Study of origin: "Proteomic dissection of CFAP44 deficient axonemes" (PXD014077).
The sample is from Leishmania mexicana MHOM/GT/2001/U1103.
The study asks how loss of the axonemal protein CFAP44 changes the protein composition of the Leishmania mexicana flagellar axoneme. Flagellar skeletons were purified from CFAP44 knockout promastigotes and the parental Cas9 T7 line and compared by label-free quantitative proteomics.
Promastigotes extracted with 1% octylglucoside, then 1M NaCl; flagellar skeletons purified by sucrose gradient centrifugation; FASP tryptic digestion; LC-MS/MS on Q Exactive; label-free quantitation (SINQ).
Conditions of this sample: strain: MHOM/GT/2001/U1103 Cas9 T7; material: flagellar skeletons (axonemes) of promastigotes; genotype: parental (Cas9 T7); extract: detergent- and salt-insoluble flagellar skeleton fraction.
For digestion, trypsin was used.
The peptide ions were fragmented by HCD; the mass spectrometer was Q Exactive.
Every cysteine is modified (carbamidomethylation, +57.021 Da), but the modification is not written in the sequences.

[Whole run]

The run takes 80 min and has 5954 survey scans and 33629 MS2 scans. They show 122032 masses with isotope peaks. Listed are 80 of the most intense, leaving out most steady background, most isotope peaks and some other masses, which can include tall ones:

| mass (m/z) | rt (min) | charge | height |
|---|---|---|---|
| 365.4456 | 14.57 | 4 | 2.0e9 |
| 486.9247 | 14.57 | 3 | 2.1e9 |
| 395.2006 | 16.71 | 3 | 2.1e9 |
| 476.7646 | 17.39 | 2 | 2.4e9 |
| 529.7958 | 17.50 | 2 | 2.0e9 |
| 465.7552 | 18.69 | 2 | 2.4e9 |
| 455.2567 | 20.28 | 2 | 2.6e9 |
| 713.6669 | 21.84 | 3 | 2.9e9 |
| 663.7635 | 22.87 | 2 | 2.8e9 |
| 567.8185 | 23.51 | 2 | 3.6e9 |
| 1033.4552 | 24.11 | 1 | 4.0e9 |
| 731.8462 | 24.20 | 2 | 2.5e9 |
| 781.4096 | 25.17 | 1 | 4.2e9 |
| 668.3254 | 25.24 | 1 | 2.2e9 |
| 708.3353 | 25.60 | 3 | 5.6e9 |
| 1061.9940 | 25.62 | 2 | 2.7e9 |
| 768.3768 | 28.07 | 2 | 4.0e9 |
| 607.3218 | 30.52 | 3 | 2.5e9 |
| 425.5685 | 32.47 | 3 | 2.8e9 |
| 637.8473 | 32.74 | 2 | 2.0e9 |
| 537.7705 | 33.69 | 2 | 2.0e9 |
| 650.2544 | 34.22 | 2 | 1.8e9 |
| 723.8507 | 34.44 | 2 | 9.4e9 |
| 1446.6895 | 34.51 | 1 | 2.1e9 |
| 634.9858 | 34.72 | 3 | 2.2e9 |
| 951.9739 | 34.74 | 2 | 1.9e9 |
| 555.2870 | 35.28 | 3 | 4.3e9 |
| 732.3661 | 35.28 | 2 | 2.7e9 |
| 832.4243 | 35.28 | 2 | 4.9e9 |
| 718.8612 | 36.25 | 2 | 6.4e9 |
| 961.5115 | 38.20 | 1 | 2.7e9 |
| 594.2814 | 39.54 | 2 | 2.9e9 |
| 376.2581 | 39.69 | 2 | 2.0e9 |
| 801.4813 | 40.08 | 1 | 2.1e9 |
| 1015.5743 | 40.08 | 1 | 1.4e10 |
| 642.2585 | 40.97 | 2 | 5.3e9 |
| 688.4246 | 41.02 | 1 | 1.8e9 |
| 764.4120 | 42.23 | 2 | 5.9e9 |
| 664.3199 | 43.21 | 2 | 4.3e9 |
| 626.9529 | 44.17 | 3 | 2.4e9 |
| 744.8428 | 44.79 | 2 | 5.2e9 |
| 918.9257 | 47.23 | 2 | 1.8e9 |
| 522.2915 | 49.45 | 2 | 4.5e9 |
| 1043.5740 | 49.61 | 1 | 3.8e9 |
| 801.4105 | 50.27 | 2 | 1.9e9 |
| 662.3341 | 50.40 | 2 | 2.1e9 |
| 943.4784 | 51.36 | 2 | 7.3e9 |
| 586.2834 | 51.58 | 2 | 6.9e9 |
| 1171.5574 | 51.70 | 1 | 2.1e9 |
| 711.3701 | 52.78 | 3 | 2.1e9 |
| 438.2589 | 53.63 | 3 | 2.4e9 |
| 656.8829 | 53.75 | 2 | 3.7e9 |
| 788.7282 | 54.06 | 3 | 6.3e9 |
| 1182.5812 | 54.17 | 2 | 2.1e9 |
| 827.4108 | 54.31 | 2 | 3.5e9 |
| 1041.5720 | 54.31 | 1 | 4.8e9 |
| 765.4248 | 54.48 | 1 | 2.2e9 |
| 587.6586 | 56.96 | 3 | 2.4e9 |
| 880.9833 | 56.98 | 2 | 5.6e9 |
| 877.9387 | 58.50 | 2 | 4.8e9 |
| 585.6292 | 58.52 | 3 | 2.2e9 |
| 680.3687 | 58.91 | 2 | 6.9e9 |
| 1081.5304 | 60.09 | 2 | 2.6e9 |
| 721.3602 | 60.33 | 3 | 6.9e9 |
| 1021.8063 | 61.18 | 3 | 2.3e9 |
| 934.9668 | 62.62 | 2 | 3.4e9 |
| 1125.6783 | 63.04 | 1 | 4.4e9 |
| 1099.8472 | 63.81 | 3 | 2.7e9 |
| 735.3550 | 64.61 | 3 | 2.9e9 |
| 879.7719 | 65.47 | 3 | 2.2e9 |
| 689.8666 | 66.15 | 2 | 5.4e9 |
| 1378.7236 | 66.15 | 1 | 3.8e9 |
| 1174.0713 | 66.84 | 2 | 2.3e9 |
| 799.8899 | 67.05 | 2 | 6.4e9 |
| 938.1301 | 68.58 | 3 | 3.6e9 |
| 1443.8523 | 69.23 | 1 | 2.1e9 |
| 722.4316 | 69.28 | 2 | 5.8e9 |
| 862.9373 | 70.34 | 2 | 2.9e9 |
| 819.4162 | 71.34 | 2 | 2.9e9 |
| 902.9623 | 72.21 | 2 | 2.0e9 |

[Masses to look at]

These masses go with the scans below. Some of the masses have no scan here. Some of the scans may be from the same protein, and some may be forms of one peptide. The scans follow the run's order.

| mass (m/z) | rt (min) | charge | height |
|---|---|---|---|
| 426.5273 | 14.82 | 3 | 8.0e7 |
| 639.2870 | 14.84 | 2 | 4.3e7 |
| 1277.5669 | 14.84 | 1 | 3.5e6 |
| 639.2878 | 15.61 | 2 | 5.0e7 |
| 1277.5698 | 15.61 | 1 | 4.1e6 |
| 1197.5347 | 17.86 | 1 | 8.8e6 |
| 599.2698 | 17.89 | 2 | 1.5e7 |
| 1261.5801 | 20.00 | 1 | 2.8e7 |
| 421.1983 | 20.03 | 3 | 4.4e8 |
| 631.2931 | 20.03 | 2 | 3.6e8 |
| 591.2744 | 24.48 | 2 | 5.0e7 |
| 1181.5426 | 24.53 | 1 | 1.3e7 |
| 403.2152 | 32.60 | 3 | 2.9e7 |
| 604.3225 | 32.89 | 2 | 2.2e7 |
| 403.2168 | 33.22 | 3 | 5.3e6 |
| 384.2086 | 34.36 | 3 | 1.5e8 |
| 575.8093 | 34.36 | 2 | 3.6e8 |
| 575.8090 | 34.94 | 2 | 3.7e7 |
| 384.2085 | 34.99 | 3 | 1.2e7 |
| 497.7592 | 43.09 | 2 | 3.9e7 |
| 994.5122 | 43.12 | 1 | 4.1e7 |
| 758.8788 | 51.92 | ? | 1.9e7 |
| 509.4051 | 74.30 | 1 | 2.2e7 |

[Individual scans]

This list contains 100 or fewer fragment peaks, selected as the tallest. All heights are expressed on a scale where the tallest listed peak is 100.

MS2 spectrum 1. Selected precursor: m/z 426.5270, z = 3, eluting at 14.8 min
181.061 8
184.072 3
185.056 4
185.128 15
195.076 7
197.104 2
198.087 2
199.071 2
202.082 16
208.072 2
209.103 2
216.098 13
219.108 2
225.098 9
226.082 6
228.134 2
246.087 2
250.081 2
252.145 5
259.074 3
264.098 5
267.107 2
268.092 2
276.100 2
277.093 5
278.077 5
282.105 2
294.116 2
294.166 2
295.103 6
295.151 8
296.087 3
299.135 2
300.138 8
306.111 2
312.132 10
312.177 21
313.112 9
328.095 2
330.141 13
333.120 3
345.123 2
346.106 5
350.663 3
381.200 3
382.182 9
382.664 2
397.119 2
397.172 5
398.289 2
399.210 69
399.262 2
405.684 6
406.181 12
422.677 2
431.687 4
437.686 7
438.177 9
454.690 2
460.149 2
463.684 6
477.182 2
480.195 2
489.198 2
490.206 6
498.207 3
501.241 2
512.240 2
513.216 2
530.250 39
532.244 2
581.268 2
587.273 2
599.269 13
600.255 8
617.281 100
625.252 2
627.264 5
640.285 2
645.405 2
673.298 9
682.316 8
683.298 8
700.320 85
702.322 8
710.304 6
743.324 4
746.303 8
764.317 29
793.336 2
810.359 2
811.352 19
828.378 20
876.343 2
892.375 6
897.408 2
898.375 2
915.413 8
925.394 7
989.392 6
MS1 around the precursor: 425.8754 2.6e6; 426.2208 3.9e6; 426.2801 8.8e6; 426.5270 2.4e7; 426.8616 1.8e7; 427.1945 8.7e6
Interpreted peaks: 312.177 = y2, 399.210 = y3, 530.250 = y4, 617.281 = y5, 764.317 = y6, 382.664 = y6^2, 892.375 = y7, 490.206 = y8^2, 185.128 = b2, 294.166 = y2-18, 295.151 = y2-17, 381.200 = y3-18, 382.182 = y3-17, 512.240 = y4-18, 599.269 = y5-18, 600.255 = y5-17, 300.138 = y5-18^2, 700.320 = y6-64, 746.303 = y6-18, 350.663 = y6-64^2, 828.378 = y7-64, 437.686 = y7-18^2, 438.177 = y7-17^2, 915.413 = y8-64, 184.072 = NS-18 internal, 197.104 = SH-28 internal, 198.087 = SQ-18 internal, 202.082 = NS internal, 216.098 = SQ internal, 225.098 = SH internal, 228.134 = IN internal, 276.100 = QM(ox) internal, 306.111 = SMS internal, 312.132 = NSQ-18 internal, 330.141 = NSQ internal
Candidates, best first:
- AINSQM(ox)SMSHR, probability 90%
From: Histone H2B (LMXM_17_1220, E9AR94)

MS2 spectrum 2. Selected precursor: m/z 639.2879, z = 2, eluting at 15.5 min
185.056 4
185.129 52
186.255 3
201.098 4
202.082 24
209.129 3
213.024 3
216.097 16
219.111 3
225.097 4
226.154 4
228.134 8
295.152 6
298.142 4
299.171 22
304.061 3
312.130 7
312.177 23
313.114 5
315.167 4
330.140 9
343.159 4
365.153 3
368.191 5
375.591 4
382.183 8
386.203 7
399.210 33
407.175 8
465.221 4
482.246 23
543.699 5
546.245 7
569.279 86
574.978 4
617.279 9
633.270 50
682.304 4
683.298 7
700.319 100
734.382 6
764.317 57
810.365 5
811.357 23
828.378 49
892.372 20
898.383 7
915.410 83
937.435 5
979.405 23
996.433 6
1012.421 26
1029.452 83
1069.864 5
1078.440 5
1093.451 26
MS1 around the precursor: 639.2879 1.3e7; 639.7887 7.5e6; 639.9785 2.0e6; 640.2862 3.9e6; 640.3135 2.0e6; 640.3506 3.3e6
Same neutral mass as scan 1, at another charge. A modification may sit on another residue here, which would move the fragments between the two sites. Recurring here: that scan's b2, y2, y3, y6 and y7.
Interpreted peaks: 312.177 = y2, 399.210 = y3, 546.245 = y4, 764.317 = y6, 892.372 = y7, 979.405 = y8, 1093.451 = y9, 185.129 = b2, 299.171 = b3, 386.203 = b4, 295.152 = y2-17, 382.183 = y3-17, 482.246 = y4-64, 569.279 = y5-64, 700.319 = y6-64, 828.378 = y7-64, 915.410 = y8-64, 1029.452 = y9-64, 368.191 = b4-18, 312.130 = NSQ-18 internal, 315.167 = INS internal, 330.140 = NSQ internal
Candidates, best first:
- AINSQMSM(ox)SHR, probability 85%
- AINSQM(ox)SMSHR, probability 10%
The site of the modification is ambiguous.
From: Histone H2B (LMXM_17_1220, E9AR94)

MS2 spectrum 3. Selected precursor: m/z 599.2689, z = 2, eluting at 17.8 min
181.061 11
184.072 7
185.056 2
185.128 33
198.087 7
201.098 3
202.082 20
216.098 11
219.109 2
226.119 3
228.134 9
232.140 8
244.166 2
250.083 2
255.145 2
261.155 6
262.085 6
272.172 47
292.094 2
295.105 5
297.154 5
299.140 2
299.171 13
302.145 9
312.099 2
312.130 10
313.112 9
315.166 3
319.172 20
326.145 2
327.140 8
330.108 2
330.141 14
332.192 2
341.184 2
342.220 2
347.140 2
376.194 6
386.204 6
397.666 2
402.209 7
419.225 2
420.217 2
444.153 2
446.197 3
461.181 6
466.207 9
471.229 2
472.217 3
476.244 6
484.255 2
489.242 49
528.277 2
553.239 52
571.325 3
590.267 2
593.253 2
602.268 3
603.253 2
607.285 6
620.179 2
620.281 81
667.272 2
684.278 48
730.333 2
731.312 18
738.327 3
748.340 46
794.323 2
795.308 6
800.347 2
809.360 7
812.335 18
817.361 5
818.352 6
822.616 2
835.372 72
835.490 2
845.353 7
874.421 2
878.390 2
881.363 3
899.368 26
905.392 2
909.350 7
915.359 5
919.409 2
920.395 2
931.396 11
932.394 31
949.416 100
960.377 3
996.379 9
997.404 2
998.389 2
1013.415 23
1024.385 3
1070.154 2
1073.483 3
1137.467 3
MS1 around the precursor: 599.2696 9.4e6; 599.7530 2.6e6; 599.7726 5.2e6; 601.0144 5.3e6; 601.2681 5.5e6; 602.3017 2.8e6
Interpreted peaks: 232.140 = y2, 319.172 = y3, 466.207 = y4, 553.239 = y5, 684.278 = y6, 812.335 = y7, 899.368 = y8, 1013.415 = y9, 185.128 = b2, 299.171 = b3, 386.204 = b4, 302.145 = y3-17, 402.209 = y4-64, 489.242 = y5-64, 620.281 = y6-64, 748.340 = y7-64, 794.323 = y7-18, 795.308 = y7-17, 397.666 = y7-18^2, 835.372 = y8-64, 881.363 = y8-18, 949.416 = y9-64, 996.379 = y9-17, 590.267 = parent-18^2, 292.094 = M(ox)SG internal, 297.154 = INS-18 internal, 312.130 = NSQ-18 internal, 315.166 = INS internal, 330.141 = NSQ internal, 347.140 = SQM internal, 461.181 = NSQM internal
Candidates, best first:
- AINSQMSM(ox)SGR, probability 99%
From: a variant or close relative of Histone H2B (LMXM_17_1220, E9AR94)
Looks chimeric with: NMQAM(ox)MGSANK, charge 2, m/z 599.75; its peaks: 261.155 = y2, 332.192 = y3, 419.225 = y4, 476.244 = y5, 607.285 = y6

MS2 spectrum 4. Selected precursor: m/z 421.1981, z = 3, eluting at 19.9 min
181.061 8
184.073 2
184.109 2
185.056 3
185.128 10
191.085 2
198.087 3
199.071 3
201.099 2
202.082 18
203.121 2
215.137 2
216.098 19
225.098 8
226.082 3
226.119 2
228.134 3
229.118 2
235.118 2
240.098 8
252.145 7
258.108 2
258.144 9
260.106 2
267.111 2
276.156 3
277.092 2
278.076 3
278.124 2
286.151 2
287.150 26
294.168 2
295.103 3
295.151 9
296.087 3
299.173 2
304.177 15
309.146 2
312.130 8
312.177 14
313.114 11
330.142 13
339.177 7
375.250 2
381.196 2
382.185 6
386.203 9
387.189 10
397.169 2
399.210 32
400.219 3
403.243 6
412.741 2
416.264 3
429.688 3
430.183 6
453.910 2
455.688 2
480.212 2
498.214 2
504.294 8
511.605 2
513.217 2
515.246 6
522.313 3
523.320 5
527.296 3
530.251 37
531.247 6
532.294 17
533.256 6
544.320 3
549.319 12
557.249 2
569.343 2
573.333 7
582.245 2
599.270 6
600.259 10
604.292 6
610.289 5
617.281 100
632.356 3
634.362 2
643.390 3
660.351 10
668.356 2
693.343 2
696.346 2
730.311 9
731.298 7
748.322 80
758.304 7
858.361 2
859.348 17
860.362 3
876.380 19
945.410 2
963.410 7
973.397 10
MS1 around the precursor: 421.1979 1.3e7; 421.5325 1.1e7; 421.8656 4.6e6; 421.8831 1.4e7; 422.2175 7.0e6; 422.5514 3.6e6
Against scan 1, this peptide measures about 15.99 Da lighter. Recurring here: scan 1's b2, y2, y3, y4 and y5. Moved by the same mass: that scan's y6 to 748.322, y7 to 876.380.
Interpreted peaks: 312.177 = y2, 399.210 = y3, 530.251 = y4, 617.281 = y5, 309.146 = y5^2, 748.322 = y6, 876.380 = y7, 963.410 = y8, 185.128 = b2, 299.173 = b3, 386.203 = b4, 294.168 = y2-18, 295.151 = y2-17, 381.196 = y3-18, 382.185 = y3-17, 513.217 = y4-17, 599.270 = y5-18, 600.259 = y5-17, 730.311 = y6-18, 731.298 = y6-17, 858.361 = y7-18, 859.348 = y7-17, 429.688 = y7-18^2, 430.183 = y7-17^2, 945.410 = y8-18, 184.073 = NS-18 internal, 198.087 = SQ-18 internal, 202.082 = NS internal, 216.098 = SQ internal, 225.098 = SH internal, 228.134 = IN internal, 260.106 = QM internal, 312.130 = NSQ-18 internal, 330.142 = NSQ internal
Candidates, best first:
- AINSQMSMSHR, probability 99%
From: Histone H2B (LMXM_17_1220, E9AR94)

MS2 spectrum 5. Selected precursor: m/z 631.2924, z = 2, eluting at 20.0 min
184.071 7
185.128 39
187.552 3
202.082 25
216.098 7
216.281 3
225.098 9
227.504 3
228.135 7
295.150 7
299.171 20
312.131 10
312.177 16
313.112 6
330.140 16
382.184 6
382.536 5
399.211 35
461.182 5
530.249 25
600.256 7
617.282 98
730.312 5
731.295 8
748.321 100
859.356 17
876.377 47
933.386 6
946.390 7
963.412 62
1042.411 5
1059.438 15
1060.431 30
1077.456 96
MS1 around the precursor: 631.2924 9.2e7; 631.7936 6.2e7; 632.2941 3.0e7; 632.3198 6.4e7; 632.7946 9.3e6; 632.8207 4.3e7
Same neutral mass as scan 4, at another charge and at about the same time. The peaks in common include that scan's b3, y2, y3, y4, y5, y6, y7 and y8.
Interpreted peaks: 312.177 = y2, 399.211 = y3, 530.249 = y4, 617.282 = y5, 748.321 = y6, 876.377 = y7, 963.412 = y8, 1077.456 = y9, 185.128 = b2, 299.171 = b3, 295.150 = y2-17, 382.184 = y3-17, 600.256 = y5-17, 730.312 = y6-18, 731.295 = y6-17, 859.356 = y7-17, 946.390 = y8-17, 1059.438 = y9-18, 1060.431 = y9-17, 933.386 = b9-17, 184.071 = NS-18 internal, 202.082 = NS internal, 216.098 = SQ internal, 225.098 = SH internal, 228.135 = IN internal, 312.131 = NSQ-18 internal, 330.140 = NSQ internal, 461.182 = NSQM internal
Candidates, best first:
- AINSQMSMSHR, probability 99%
From: Histone H2B (LMXM_17_1220, E9AR94)

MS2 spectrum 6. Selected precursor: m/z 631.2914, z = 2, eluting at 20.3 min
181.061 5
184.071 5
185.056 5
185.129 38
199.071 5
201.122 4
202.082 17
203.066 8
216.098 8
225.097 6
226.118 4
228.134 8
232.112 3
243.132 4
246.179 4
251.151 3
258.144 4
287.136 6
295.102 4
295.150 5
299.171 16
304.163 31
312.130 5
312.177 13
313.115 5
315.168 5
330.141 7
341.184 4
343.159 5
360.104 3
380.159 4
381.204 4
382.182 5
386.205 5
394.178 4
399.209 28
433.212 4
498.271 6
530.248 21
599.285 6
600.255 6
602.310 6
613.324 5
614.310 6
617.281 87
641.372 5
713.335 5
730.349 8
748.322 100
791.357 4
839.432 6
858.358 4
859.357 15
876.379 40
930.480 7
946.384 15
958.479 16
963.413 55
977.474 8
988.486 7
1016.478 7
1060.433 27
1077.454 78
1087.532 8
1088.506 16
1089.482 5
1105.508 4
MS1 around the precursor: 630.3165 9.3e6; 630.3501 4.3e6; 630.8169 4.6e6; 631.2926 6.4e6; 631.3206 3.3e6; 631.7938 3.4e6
The same precursor as scan 5 and at about the same time. The peaks in common include scan 5's y2, y3, y4, y5, y6, y7, y8 and y9.
Interpreted peaks: 312.177 = y2, 399.209 = y3, 530.248 = y4, 617.281 = y5, 748.322 = y6, 876.379 = y7, 963.413 = y8, 1077.454 = y9, 185.129 = b2, 299.171 = b3, 386.205 = b4, 295.150 = y2-17, 382.182 = y3-17, 600.255 = y5-17, 859.357 = y7-17, 946.384 = y8-17, 1060.433 = y9-17, 184.071 = NS-18 internal, 202.082 = NS internal, 216.098 = SQ internal, 225.097 = SH internal, 228.134 = IN internal, 312.130 = NSQ-18 internal, 315.168 = INS internal, 330.141 = NSQ internal
Candidates, best first:
- AINSQMSMSHR, probability 99%
From: Histone H2B (LMXM_17_1220, E9AR94)

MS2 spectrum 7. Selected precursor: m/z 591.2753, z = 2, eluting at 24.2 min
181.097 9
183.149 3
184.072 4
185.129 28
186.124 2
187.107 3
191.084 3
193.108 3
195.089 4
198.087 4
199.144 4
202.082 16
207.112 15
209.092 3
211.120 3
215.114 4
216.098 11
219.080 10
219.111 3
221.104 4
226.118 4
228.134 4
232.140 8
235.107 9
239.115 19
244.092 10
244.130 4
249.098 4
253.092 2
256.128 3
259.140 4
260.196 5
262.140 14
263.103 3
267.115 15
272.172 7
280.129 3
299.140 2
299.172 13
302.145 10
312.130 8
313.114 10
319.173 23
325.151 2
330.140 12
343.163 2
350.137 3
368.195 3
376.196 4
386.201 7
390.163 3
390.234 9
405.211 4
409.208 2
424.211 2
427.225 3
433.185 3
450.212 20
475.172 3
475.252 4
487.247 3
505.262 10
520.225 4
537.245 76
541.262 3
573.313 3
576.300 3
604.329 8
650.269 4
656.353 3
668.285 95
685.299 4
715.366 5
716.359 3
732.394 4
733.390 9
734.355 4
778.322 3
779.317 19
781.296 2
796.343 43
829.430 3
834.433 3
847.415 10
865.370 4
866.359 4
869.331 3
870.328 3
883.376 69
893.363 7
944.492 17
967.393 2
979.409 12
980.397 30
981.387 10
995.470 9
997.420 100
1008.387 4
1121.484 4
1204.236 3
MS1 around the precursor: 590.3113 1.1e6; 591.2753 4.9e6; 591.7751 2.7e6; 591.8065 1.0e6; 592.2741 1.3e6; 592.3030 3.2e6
Against scan 3, this peptide measures about 15.99 Da lighter. Shared peaks include that scan's b2, b3, b4, y2 and y3. Shifted by that mass: that scan's y4 to 450.212, y5 to 537.245, y6 to 668.285, y7 to 796.343, y8 to 883.376.
Interpreted peaks: 232.140 = y2, 319.173 = y3, 450.212 = y4, 537.245 = y5, 668.285 = y6, 796.343 = y7, 883.376 = y8, 997.420 = y9, 185.129 = b2, 299.172 = b3, 386.201 = b4, 215.114 = y2-17, 302.145 = y3-17, 433.185 = y4-17, 650.269 = y6-18, 779.317 = y7-17, 390.163 = y7-17^2, 865.370 = y8-18, 979.409 = y9-18, 980.397 = y9-17, 368.195 = b4-18, 184.072 = NS-18 internal, 191.084 = MS-28 internal, 198.087 = SQ-18 internal, 202.082 = NS internal, 216.098 = SQ internal, 219.080 = MS internal, 228.134 = IN internal, 312.130 = NSQ-18 internal, 330.140 = NSQ internal
Candidates, best first:
- AINSQMSMSGR, probability 99%
From: a variant or close relative of Histone H2B (LMXM_17_1220, E9AR94)

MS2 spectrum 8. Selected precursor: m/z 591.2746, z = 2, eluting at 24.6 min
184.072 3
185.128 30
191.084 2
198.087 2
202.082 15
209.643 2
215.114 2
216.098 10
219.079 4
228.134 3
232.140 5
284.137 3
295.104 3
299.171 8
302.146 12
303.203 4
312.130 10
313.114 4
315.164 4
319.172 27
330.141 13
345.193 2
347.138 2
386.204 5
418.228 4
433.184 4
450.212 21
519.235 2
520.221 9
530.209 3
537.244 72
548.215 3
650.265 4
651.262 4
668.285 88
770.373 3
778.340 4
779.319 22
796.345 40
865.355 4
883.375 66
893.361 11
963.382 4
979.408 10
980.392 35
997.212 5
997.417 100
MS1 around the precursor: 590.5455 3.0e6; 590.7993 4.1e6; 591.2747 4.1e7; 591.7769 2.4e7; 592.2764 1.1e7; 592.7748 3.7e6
Same precursor as scan 7 and at about the same time. Recurring here: that scan's y2, y3, y4, y5, y6, y7, y8 and y9.
Interpreted peaks: 232.140 = y2, 319.172 = y3, 450.212 = y4, 537.244 = y5, 668.285 = y6, 796.345 = y7, 883.375 = y8, 997.417 = y9, 185.128 = b2, 299.171 = b3, 386.204 = b4, 215.114 = y2-17, 302.146 = y3-17, 433.184 = y4-17, 519.235 = y5-18, 520.221 = y5-17, 651.262 = y6-17, 778.340 = y7-18, 779.319 = y7-17, 979.408 = y9-18, 980.392 = y9-17, 184.072 = NS-18 internal, 191.084 = MS-28 internal, 198.087 = SQ-18 internal, 202.082 = NS internal, 216.098 = SQ internal, 219.079 = MS internal, 228.134 = IN internal, 312.130 = NSQ-18 internal, 315.164 = INS internal, 330.141 = NSQ internal, 347.138 = SQM internal
Candidates, best first:
- AINSQMSMSGR, probability 99%
From: a variant or close relative of Histone H2B (LMXM_17_1220, E9AR94)

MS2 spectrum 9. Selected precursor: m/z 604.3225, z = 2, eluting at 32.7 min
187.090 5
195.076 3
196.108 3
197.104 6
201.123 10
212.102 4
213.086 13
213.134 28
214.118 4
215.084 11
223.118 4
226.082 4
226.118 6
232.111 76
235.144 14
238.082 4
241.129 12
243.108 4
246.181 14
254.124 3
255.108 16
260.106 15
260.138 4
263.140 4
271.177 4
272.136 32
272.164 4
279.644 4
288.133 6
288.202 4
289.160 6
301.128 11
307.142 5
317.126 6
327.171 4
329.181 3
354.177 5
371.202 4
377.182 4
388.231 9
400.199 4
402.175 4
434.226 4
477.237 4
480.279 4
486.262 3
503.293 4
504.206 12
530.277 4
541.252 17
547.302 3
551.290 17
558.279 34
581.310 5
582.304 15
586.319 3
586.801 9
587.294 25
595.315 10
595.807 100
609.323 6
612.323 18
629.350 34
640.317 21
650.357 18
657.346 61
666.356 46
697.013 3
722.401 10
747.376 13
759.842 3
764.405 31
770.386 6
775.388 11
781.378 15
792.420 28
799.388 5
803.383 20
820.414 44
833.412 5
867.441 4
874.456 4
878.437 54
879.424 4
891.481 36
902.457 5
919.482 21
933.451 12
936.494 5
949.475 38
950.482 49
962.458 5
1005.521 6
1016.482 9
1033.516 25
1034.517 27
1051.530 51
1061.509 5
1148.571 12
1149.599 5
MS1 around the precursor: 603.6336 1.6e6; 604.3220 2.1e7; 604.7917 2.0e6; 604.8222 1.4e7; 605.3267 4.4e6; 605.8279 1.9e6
Interpreted peaks: 289.160 = y2, 388.231 = y3, 551.290 = y4, 650.357 = y5, 764.405 = y6, 950.482 = y7, 1051.530 = y8, 558.279 = b4, 279.644 = b4^2, 657.346 = b5, 329.181 = b5^2, 820.414 = b6, 919.482 = b7, 1033.516 = b8, 272.136 = y2-17, 371.202 = y3-17, 747.376 = y6-17, 933.451 = y7-17, 1034.517 = y8-17, 241.129 = b2-17, 541.252 = b4-17, 640.317 = b5-17, 803.383 = b6-17, 902.457 = b7-17, 1016.482 = b8-17, 629.350 = a5, 792.420 = a6, 891.481 = a7, 1005.521 = a8, 595.315 = parent-18^2, 595.807 = parent-17^2, 214.118 = NV internal, 235.144 = VY-28 internal, 260.138 = TW-28 internal, 263.140 = VY internal, 288.133 = TW internal, 301.128 = WN internal, 377.182 = NVY internal, 400.199 = WNV internal, 402.175 = TWN internal
Candidates, best first:
- RTWNVYVNR, probability 99%
From: a variant or close relative of Histone H2B (LMXM_17_1220, E9AR94)

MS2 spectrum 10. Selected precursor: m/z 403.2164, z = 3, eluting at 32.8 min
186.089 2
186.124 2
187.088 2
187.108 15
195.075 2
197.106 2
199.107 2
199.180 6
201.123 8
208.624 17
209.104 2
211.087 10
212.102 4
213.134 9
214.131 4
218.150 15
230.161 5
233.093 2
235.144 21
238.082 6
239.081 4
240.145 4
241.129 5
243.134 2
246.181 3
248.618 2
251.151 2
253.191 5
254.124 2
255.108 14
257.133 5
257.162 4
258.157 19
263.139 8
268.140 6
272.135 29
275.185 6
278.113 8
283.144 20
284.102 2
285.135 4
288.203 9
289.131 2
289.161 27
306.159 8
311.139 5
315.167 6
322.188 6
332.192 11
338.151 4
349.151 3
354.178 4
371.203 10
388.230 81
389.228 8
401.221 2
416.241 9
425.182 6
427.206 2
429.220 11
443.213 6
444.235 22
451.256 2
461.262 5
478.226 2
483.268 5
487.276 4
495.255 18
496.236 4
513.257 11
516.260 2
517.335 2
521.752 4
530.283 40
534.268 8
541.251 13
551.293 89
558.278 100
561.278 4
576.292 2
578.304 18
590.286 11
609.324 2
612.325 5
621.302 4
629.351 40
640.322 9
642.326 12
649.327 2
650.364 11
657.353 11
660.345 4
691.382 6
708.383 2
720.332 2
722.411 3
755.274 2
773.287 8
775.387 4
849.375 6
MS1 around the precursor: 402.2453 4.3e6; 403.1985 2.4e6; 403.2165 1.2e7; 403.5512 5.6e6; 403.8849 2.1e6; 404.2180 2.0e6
The same neutral mass as scan 9, in a different charge state and at about the same time. Recurring here: that scan's b4, b5, y2, y3, y4 and y5.
Interpreted peaks: 289.161 = y2, 388.230 = y3, 551.293 = y4, 650.364 = y5, 258.157 = b2, 444.235 = b3, 558.278 = b4, 657.353 = b5, 272.135 = y2-17, 371.203 = y3-17, 534.268 = y4-17, 240.145 = b2-18, 241.129 = b2-17, 427.206 = b3-17, 541.251 = b4-17, 640.322 = b5-17, 230.161 = a2, 416.241 = a3, 530.283 = a4, 629.351 = a5, 235.144 = VY-28 internal, 263.139 = VY internal
Candidates, best first:
- RTWNVYVNR, probability 99%
From: a variant or close relative of Histone H2B (LMXM_17_1220, E9AR94)

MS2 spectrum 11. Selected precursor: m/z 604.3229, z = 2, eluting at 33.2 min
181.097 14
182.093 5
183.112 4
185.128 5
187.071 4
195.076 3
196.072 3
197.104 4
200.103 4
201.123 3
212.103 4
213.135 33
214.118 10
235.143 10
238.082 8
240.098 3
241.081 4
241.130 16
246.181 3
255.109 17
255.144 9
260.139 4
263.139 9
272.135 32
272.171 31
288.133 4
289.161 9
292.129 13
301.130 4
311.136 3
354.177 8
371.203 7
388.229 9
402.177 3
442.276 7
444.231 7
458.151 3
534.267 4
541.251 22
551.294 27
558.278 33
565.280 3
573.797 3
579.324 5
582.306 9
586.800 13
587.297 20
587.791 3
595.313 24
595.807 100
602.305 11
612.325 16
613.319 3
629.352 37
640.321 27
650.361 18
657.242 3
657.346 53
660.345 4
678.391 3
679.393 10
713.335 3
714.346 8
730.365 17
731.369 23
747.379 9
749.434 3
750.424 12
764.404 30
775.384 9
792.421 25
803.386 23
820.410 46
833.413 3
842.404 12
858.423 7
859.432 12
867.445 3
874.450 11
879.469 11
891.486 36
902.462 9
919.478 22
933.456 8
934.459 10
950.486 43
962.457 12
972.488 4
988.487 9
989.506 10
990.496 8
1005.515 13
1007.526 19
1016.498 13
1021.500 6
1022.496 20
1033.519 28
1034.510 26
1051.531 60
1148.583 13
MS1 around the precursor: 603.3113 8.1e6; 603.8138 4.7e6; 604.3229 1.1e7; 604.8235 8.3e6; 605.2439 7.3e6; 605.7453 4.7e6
Same precursor as scan 9 and at about the same time. Recurring here: that scan's b8, y2, y3, y4, y5, y6, y7 and y8.
Interpreted peaks: 289.161 = y2, 388.229 = y3, 551.294 = y4, 650.361 = y5, 764.404 = y6, 950.486 = y7, 1051.531 = y8, 444.231 = b3, 558.278 = b4, 657.346 = b5, 820.410 = b6, 919.478 = b7, 1033.519 = b8, 272.135 = y2-17, 371.203 = y3-17, 534.267 = y4-17, 747.379 = y6-17, 933.456 = y7-17, 1034.510 = y8-17, 241.130 = b2-17, 541.251 = b4-17, 640.321 = b5-17, 803.386 = b6-17, 1016.498 = b8-17, 629.352 = a5, 891.486 = a7, 595.313 = parent-18^2, 595.807 = parent-17^2, 214.118 = NV internal, 235.143 = VY-28 internal, 260.139 = TW-28 internal, 263.139 = VY internal, 288.133 = TW internal, 301.130 = WN internal, 402.177 = TWN internal
Candidates, best first:
- RTWNVYVNR, probability 99%
From: a variant or close relative of Histone H2B (LMXM_17_1220, E9AR94)

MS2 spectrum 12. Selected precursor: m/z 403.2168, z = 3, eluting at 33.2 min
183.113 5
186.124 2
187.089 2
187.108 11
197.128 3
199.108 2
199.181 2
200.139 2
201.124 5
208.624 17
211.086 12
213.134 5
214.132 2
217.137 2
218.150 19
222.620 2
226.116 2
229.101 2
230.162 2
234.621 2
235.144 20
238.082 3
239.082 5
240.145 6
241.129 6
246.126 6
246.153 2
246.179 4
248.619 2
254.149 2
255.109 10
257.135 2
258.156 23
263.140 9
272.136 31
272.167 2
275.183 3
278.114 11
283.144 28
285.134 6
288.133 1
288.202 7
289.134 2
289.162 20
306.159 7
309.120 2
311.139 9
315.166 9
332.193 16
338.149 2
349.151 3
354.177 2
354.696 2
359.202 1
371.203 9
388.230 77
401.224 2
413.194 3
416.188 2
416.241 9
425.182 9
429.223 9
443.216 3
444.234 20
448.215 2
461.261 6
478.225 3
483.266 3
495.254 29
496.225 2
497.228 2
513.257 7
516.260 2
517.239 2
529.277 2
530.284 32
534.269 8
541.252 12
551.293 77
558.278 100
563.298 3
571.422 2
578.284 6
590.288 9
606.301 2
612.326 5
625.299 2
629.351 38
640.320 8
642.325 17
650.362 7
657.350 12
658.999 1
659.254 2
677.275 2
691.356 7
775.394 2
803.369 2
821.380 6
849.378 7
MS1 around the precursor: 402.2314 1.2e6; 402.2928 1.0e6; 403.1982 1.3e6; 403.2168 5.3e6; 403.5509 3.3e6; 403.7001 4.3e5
The same precursor as scan 10 and at about the same time. Shared peaks include scan 10's b2, b3, b4, b5, y2, y3, y4 and y5.
Interpreted peaks: 289.162 = y2, 388.230 = y3, 551.293 = y4, 650.362 = y5, 258.156 = b2, 444.234 = b3, 222.620 = b3^2, 558.278 = b4, 657.350 = b5, 272.136 = y2-17, 371.203 = y3-17, 534.269 = y4-17, 240.145 = b2-18, 241.129 = b2-17, 541.252 = b4-17, 640.320 = b5-17, 230.162 = a2, 416.241 = a3, 530.284 = a4, 629.351 = a5, 235.144 = VY-28 internal, 263.140 = VY internal, 288.133 = TW internal
Candidates, best first:
- RTWNVYVNR, probability 99%
From: a variant or close relative of Histone H2B (LMXM_17_1220, E9AR94)

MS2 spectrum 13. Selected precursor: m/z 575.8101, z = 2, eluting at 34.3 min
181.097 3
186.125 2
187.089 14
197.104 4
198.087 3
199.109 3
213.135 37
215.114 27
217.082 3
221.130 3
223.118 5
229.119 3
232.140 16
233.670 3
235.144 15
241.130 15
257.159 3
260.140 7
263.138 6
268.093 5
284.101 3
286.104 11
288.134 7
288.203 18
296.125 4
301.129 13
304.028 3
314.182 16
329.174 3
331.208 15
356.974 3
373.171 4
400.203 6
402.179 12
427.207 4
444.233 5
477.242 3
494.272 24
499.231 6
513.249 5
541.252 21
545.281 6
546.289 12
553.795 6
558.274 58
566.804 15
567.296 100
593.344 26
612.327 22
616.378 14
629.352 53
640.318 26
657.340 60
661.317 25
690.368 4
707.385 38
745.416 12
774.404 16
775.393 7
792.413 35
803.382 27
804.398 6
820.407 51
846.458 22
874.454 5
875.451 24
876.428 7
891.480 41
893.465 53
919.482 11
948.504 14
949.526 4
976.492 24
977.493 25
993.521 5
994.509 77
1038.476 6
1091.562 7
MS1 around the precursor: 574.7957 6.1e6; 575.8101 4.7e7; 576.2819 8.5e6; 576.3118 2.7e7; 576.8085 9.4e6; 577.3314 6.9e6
Interpreted peaks: 232.140 = y2, 331.208 = y3, 494.272 = y4, 593.344 = y5, 707.385 = y6, 893.465 = y7, 994.509 = y8, 444.233 = b3, 558.274 = b4, 657.340 = b5, 329.174 = b5^2, 820.407 = b6, 919.482 = b7, 976.492 = b8, 215.114 = y2-17, 314.182 = y3-17, 477.242 = y4-17, 690.368 = y6-17, 876.428 = y7-17, 977.493 = y8-17, 241.130 = b2-17, 427.207 = b3-17, 541.252 = b4-17, 640.318 = b5-17, 803.382 = b6-17, 629.352 = a5, 792.413 = a6, 891.480 = a7, 948.504 = a8, 566.804 = parent-18^2, 567.296 = parent-17^2, 235.144 = VY-28 internal, 260.140 = TW-28 internal, 263.138 = VY internal, 288.134 = TW internal, 301.129 = WN internal, 402.179 = TWN internal
Candidates, best first:
- RTWNVYVGR, probability 99%
From: Histone H2B (LMXM_17_1220, E9AR94)

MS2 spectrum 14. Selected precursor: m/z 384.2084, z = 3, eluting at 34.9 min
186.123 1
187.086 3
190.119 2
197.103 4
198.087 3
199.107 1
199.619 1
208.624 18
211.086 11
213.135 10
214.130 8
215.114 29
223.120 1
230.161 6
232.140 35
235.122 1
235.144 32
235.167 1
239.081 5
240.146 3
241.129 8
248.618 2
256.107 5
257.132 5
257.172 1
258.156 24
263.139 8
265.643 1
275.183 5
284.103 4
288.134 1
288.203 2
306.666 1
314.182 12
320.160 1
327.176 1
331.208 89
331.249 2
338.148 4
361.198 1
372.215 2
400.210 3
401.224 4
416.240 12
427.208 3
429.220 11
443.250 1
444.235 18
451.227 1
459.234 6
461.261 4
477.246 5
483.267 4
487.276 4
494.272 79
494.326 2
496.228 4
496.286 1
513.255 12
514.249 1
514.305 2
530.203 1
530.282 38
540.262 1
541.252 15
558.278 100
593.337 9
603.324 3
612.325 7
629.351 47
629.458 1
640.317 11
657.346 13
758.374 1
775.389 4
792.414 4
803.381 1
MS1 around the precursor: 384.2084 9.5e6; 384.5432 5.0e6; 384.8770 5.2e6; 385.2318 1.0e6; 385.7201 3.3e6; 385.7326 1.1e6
The same neutral mass as scan 13, in a different charge state. Shared peaks include scan 13's b3, b4, b5, y2, y3, y4 and y5.
Interpreted peaks: 232.140 = y2, 331.208 = y3, 494.272 = y4, 593.337 = y5, 258.156 = b2, 444.235 = b3, 558.278 = b4, 657.346 = b5, 214.130 = y2-18, 215.114 = y2-17, 314.182 = y3-17, 477.246 = y4-17, 240.146 = b2-18, 241.129 = b2-17, 427.208 = b3-17, 540.262 = b4-18, 541.252 = b4-17, 640.317 = b5-17, 803.381 = b6-17, 230.161 = a2, 416.240 = a3, 530.282 = a4, 629.351 = a5, 235.144 = VY-28 internal, 263.139 = VY internal, 288.134 = TW internal, 320.160 = YVG internal
Candidates, best first:
- RTWNVYVGR, probability 99%
From: Histone H2B (LMXM_17_1220, E9AR94)

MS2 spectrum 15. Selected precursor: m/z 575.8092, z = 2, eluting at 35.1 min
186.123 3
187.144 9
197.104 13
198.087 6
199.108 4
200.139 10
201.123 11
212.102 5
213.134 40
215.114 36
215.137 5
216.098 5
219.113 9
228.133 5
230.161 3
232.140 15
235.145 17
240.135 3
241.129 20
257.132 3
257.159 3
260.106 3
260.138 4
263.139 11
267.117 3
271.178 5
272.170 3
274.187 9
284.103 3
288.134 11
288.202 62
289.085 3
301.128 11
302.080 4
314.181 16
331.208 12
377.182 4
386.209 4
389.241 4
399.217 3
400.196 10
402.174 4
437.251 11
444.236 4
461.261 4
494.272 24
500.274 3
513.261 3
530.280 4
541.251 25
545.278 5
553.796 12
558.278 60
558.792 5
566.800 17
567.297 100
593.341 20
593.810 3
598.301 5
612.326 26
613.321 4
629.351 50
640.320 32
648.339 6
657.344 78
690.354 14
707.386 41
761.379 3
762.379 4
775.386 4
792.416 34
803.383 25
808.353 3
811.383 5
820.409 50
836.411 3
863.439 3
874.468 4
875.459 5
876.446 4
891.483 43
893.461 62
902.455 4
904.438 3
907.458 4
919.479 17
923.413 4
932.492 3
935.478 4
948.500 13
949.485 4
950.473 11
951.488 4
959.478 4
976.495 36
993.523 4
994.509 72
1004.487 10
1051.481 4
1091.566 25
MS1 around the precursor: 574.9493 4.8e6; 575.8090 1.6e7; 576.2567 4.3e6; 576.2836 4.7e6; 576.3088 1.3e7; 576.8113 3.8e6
The same neutral mass as scan 14, in a different charge state and at about the same time. Recurring here: that scan's b3, b4, b5, y2, y3, y4 and y5.
Interpreted peaks: 232.140 = y2, 331.208 = y3, 494.272 = y4, 593.341 = y5, 707.386 = y6, 893.461 = y7, 994.509 = y8, 444.236 = b3, 558.278 = b4, 657.344 = b5, 820.409 = b6, 919.479 = b7, 976.495 = b8, 215.114 = y2-17, 314.181 = y3-17, 690.354 = y6-17, 241.129 = b2-17, 541.251 = b4-17, 640.320 = b5-17, 803.383 = b6-17, 902.455 = b7-17, 959.478 = b8-17, 230.161 = a2, 530.280 = a4, 629.351 = a5, 792.416 = a6, 891.483 = a7, 948.500 = a8, 566.800 = parent-18^2, 567.297 = parent-17^2, 235.145 = VY-28 internal, 260.138 = TW-28 internal, 263.139 = VY internal, 288.134 = TW internal, 301.128 = WN internal, 377.182 = NVY internal, 400.196 = WNV internal, 402.174 = TWN internal
Candidates, best first:
- RTWNVYVGR, probability 99%
From: Histone H2B (LMXM_17_1220, E9AR94)

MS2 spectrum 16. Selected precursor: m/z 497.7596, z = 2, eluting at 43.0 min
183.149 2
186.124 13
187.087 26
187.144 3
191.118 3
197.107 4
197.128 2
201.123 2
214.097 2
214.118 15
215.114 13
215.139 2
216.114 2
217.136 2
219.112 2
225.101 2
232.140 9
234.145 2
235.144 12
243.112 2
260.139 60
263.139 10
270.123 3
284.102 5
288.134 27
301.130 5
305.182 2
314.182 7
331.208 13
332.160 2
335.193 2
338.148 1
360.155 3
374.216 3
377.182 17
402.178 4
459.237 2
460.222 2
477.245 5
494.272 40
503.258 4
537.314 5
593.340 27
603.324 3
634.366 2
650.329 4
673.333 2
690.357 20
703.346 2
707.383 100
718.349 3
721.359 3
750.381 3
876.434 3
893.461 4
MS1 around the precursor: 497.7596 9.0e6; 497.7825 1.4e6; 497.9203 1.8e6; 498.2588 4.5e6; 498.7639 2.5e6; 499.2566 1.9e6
Relative to scan 14, this peptide measures about 156.10 Da lighter. Recurring here: scan 14's y2, y3, y4 and y5. Moved by the same mass: scan 14's b3 to 288.134 (b2 here), b4 to 402.178 (b3 here).
Interpreted peaks: 232.140 = y2, 331.208 = y3, 494.272 = y4, 593.340 = y5, 707.383 = y6, 893.461 = y7, 288.134 = b2, 402.178 = b3, 215.114 = y2-17, 314.182 = y3-17, 477.245 = y4-17, 690.357 = y6-17, 876.434 = y7-17, 270.123 = b2-18, 260.139 = a2, 186.124 = NV-28 internal, 214.118 = NV internal, 235.144 = VY-28 internal, 263.139 = VY internal, 301.130 = WN internal, 377.182 = NVY internal
Candidates, best first:
- TWNVYVGR, probability 99%
From: Histone H2B (LMXM_17_1220, E9AR94)

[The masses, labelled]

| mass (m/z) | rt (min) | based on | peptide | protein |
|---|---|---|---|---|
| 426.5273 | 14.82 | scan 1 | AINSQM(ox)SMSHR | Histone H2B (E9AR94) |
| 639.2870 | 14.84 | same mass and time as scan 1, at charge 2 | AINSQM(ox)SMSHR | Histone H2B (E9AR94) |
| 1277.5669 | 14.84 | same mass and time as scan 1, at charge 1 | AINSQM(ox)SMSHR | Histone H2B (E9AR94) |
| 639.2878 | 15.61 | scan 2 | AINSQMSM(ox)SHR (site uncertain) | Histone H2B (E9AR94) |
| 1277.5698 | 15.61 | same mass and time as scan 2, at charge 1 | AINSQMSM(ox)SHR (site uncertain) | Histone H2B (E9AR94) |
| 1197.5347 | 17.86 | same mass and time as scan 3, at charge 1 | AINSQMSM(ox)SGR | a variant or close relative of Histone H2B (E9AR94) |
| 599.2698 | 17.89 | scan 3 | AINSQMSM(ox)SGR | a variant or close relative of Histone H2B (E9AR94) |
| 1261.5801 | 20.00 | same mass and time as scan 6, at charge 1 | AINSQMSMSHR | Histone H2B (E9AR94) |
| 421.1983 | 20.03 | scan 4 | AINSQMSMSHR | Histone H2B (E9AR94) |
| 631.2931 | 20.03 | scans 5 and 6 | AINSQMSMSHR | Histone H2B (E9AR94) |
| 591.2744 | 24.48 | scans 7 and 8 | AINSQMSMSGR | a variant or close relative of Histone H2B (E9AR94) |
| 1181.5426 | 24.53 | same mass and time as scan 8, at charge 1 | AINSQMSMSGR | a variant or close relative of Histone H2B (E9AR94) |
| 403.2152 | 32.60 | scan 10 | RTWNVYVNR | a variant or close relative of Histone H2B (E9AR94) |
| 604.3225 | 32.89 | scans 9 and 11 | RTWNVYVNR | a variant or close relative of Histone H2B (E9AR94) |
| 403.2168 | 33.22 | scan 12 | RTWNVYVNR | a variant or close relative of Histone H2B (E9AR94) |
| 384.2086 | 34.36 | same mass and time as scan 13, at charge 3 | RTWNVYVGR | Histone H2B (E9AR94) |
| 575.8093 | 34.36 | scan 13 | RTWNVYVGR | Histone H2B (E9AR94) |
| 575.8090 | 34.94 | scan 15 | RTWNVYVGR | Histone H2B (E9AR94) |
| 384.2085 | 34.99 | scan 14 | RTWNVYVGR | Histone H2B (E9AR94) |
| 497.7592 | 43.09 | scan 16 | TWNVYVGR | Histone H2B (E9AR94) |
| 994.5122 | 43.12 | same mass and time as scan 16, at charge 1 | TWNVYVGR | Histone H2B (E9AR94) |
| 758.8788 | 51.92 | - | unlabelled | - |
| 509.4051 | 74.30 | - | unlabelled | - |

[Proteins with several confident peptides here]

- Scans 1, 2, 3, 4, 5, 6, 7, 8, 9, 10, 11, 12, 13, 14, 15 and 16: 5 peptides of Histone H2B (LMXM_17_1220, E9AR94) or of its close relatives.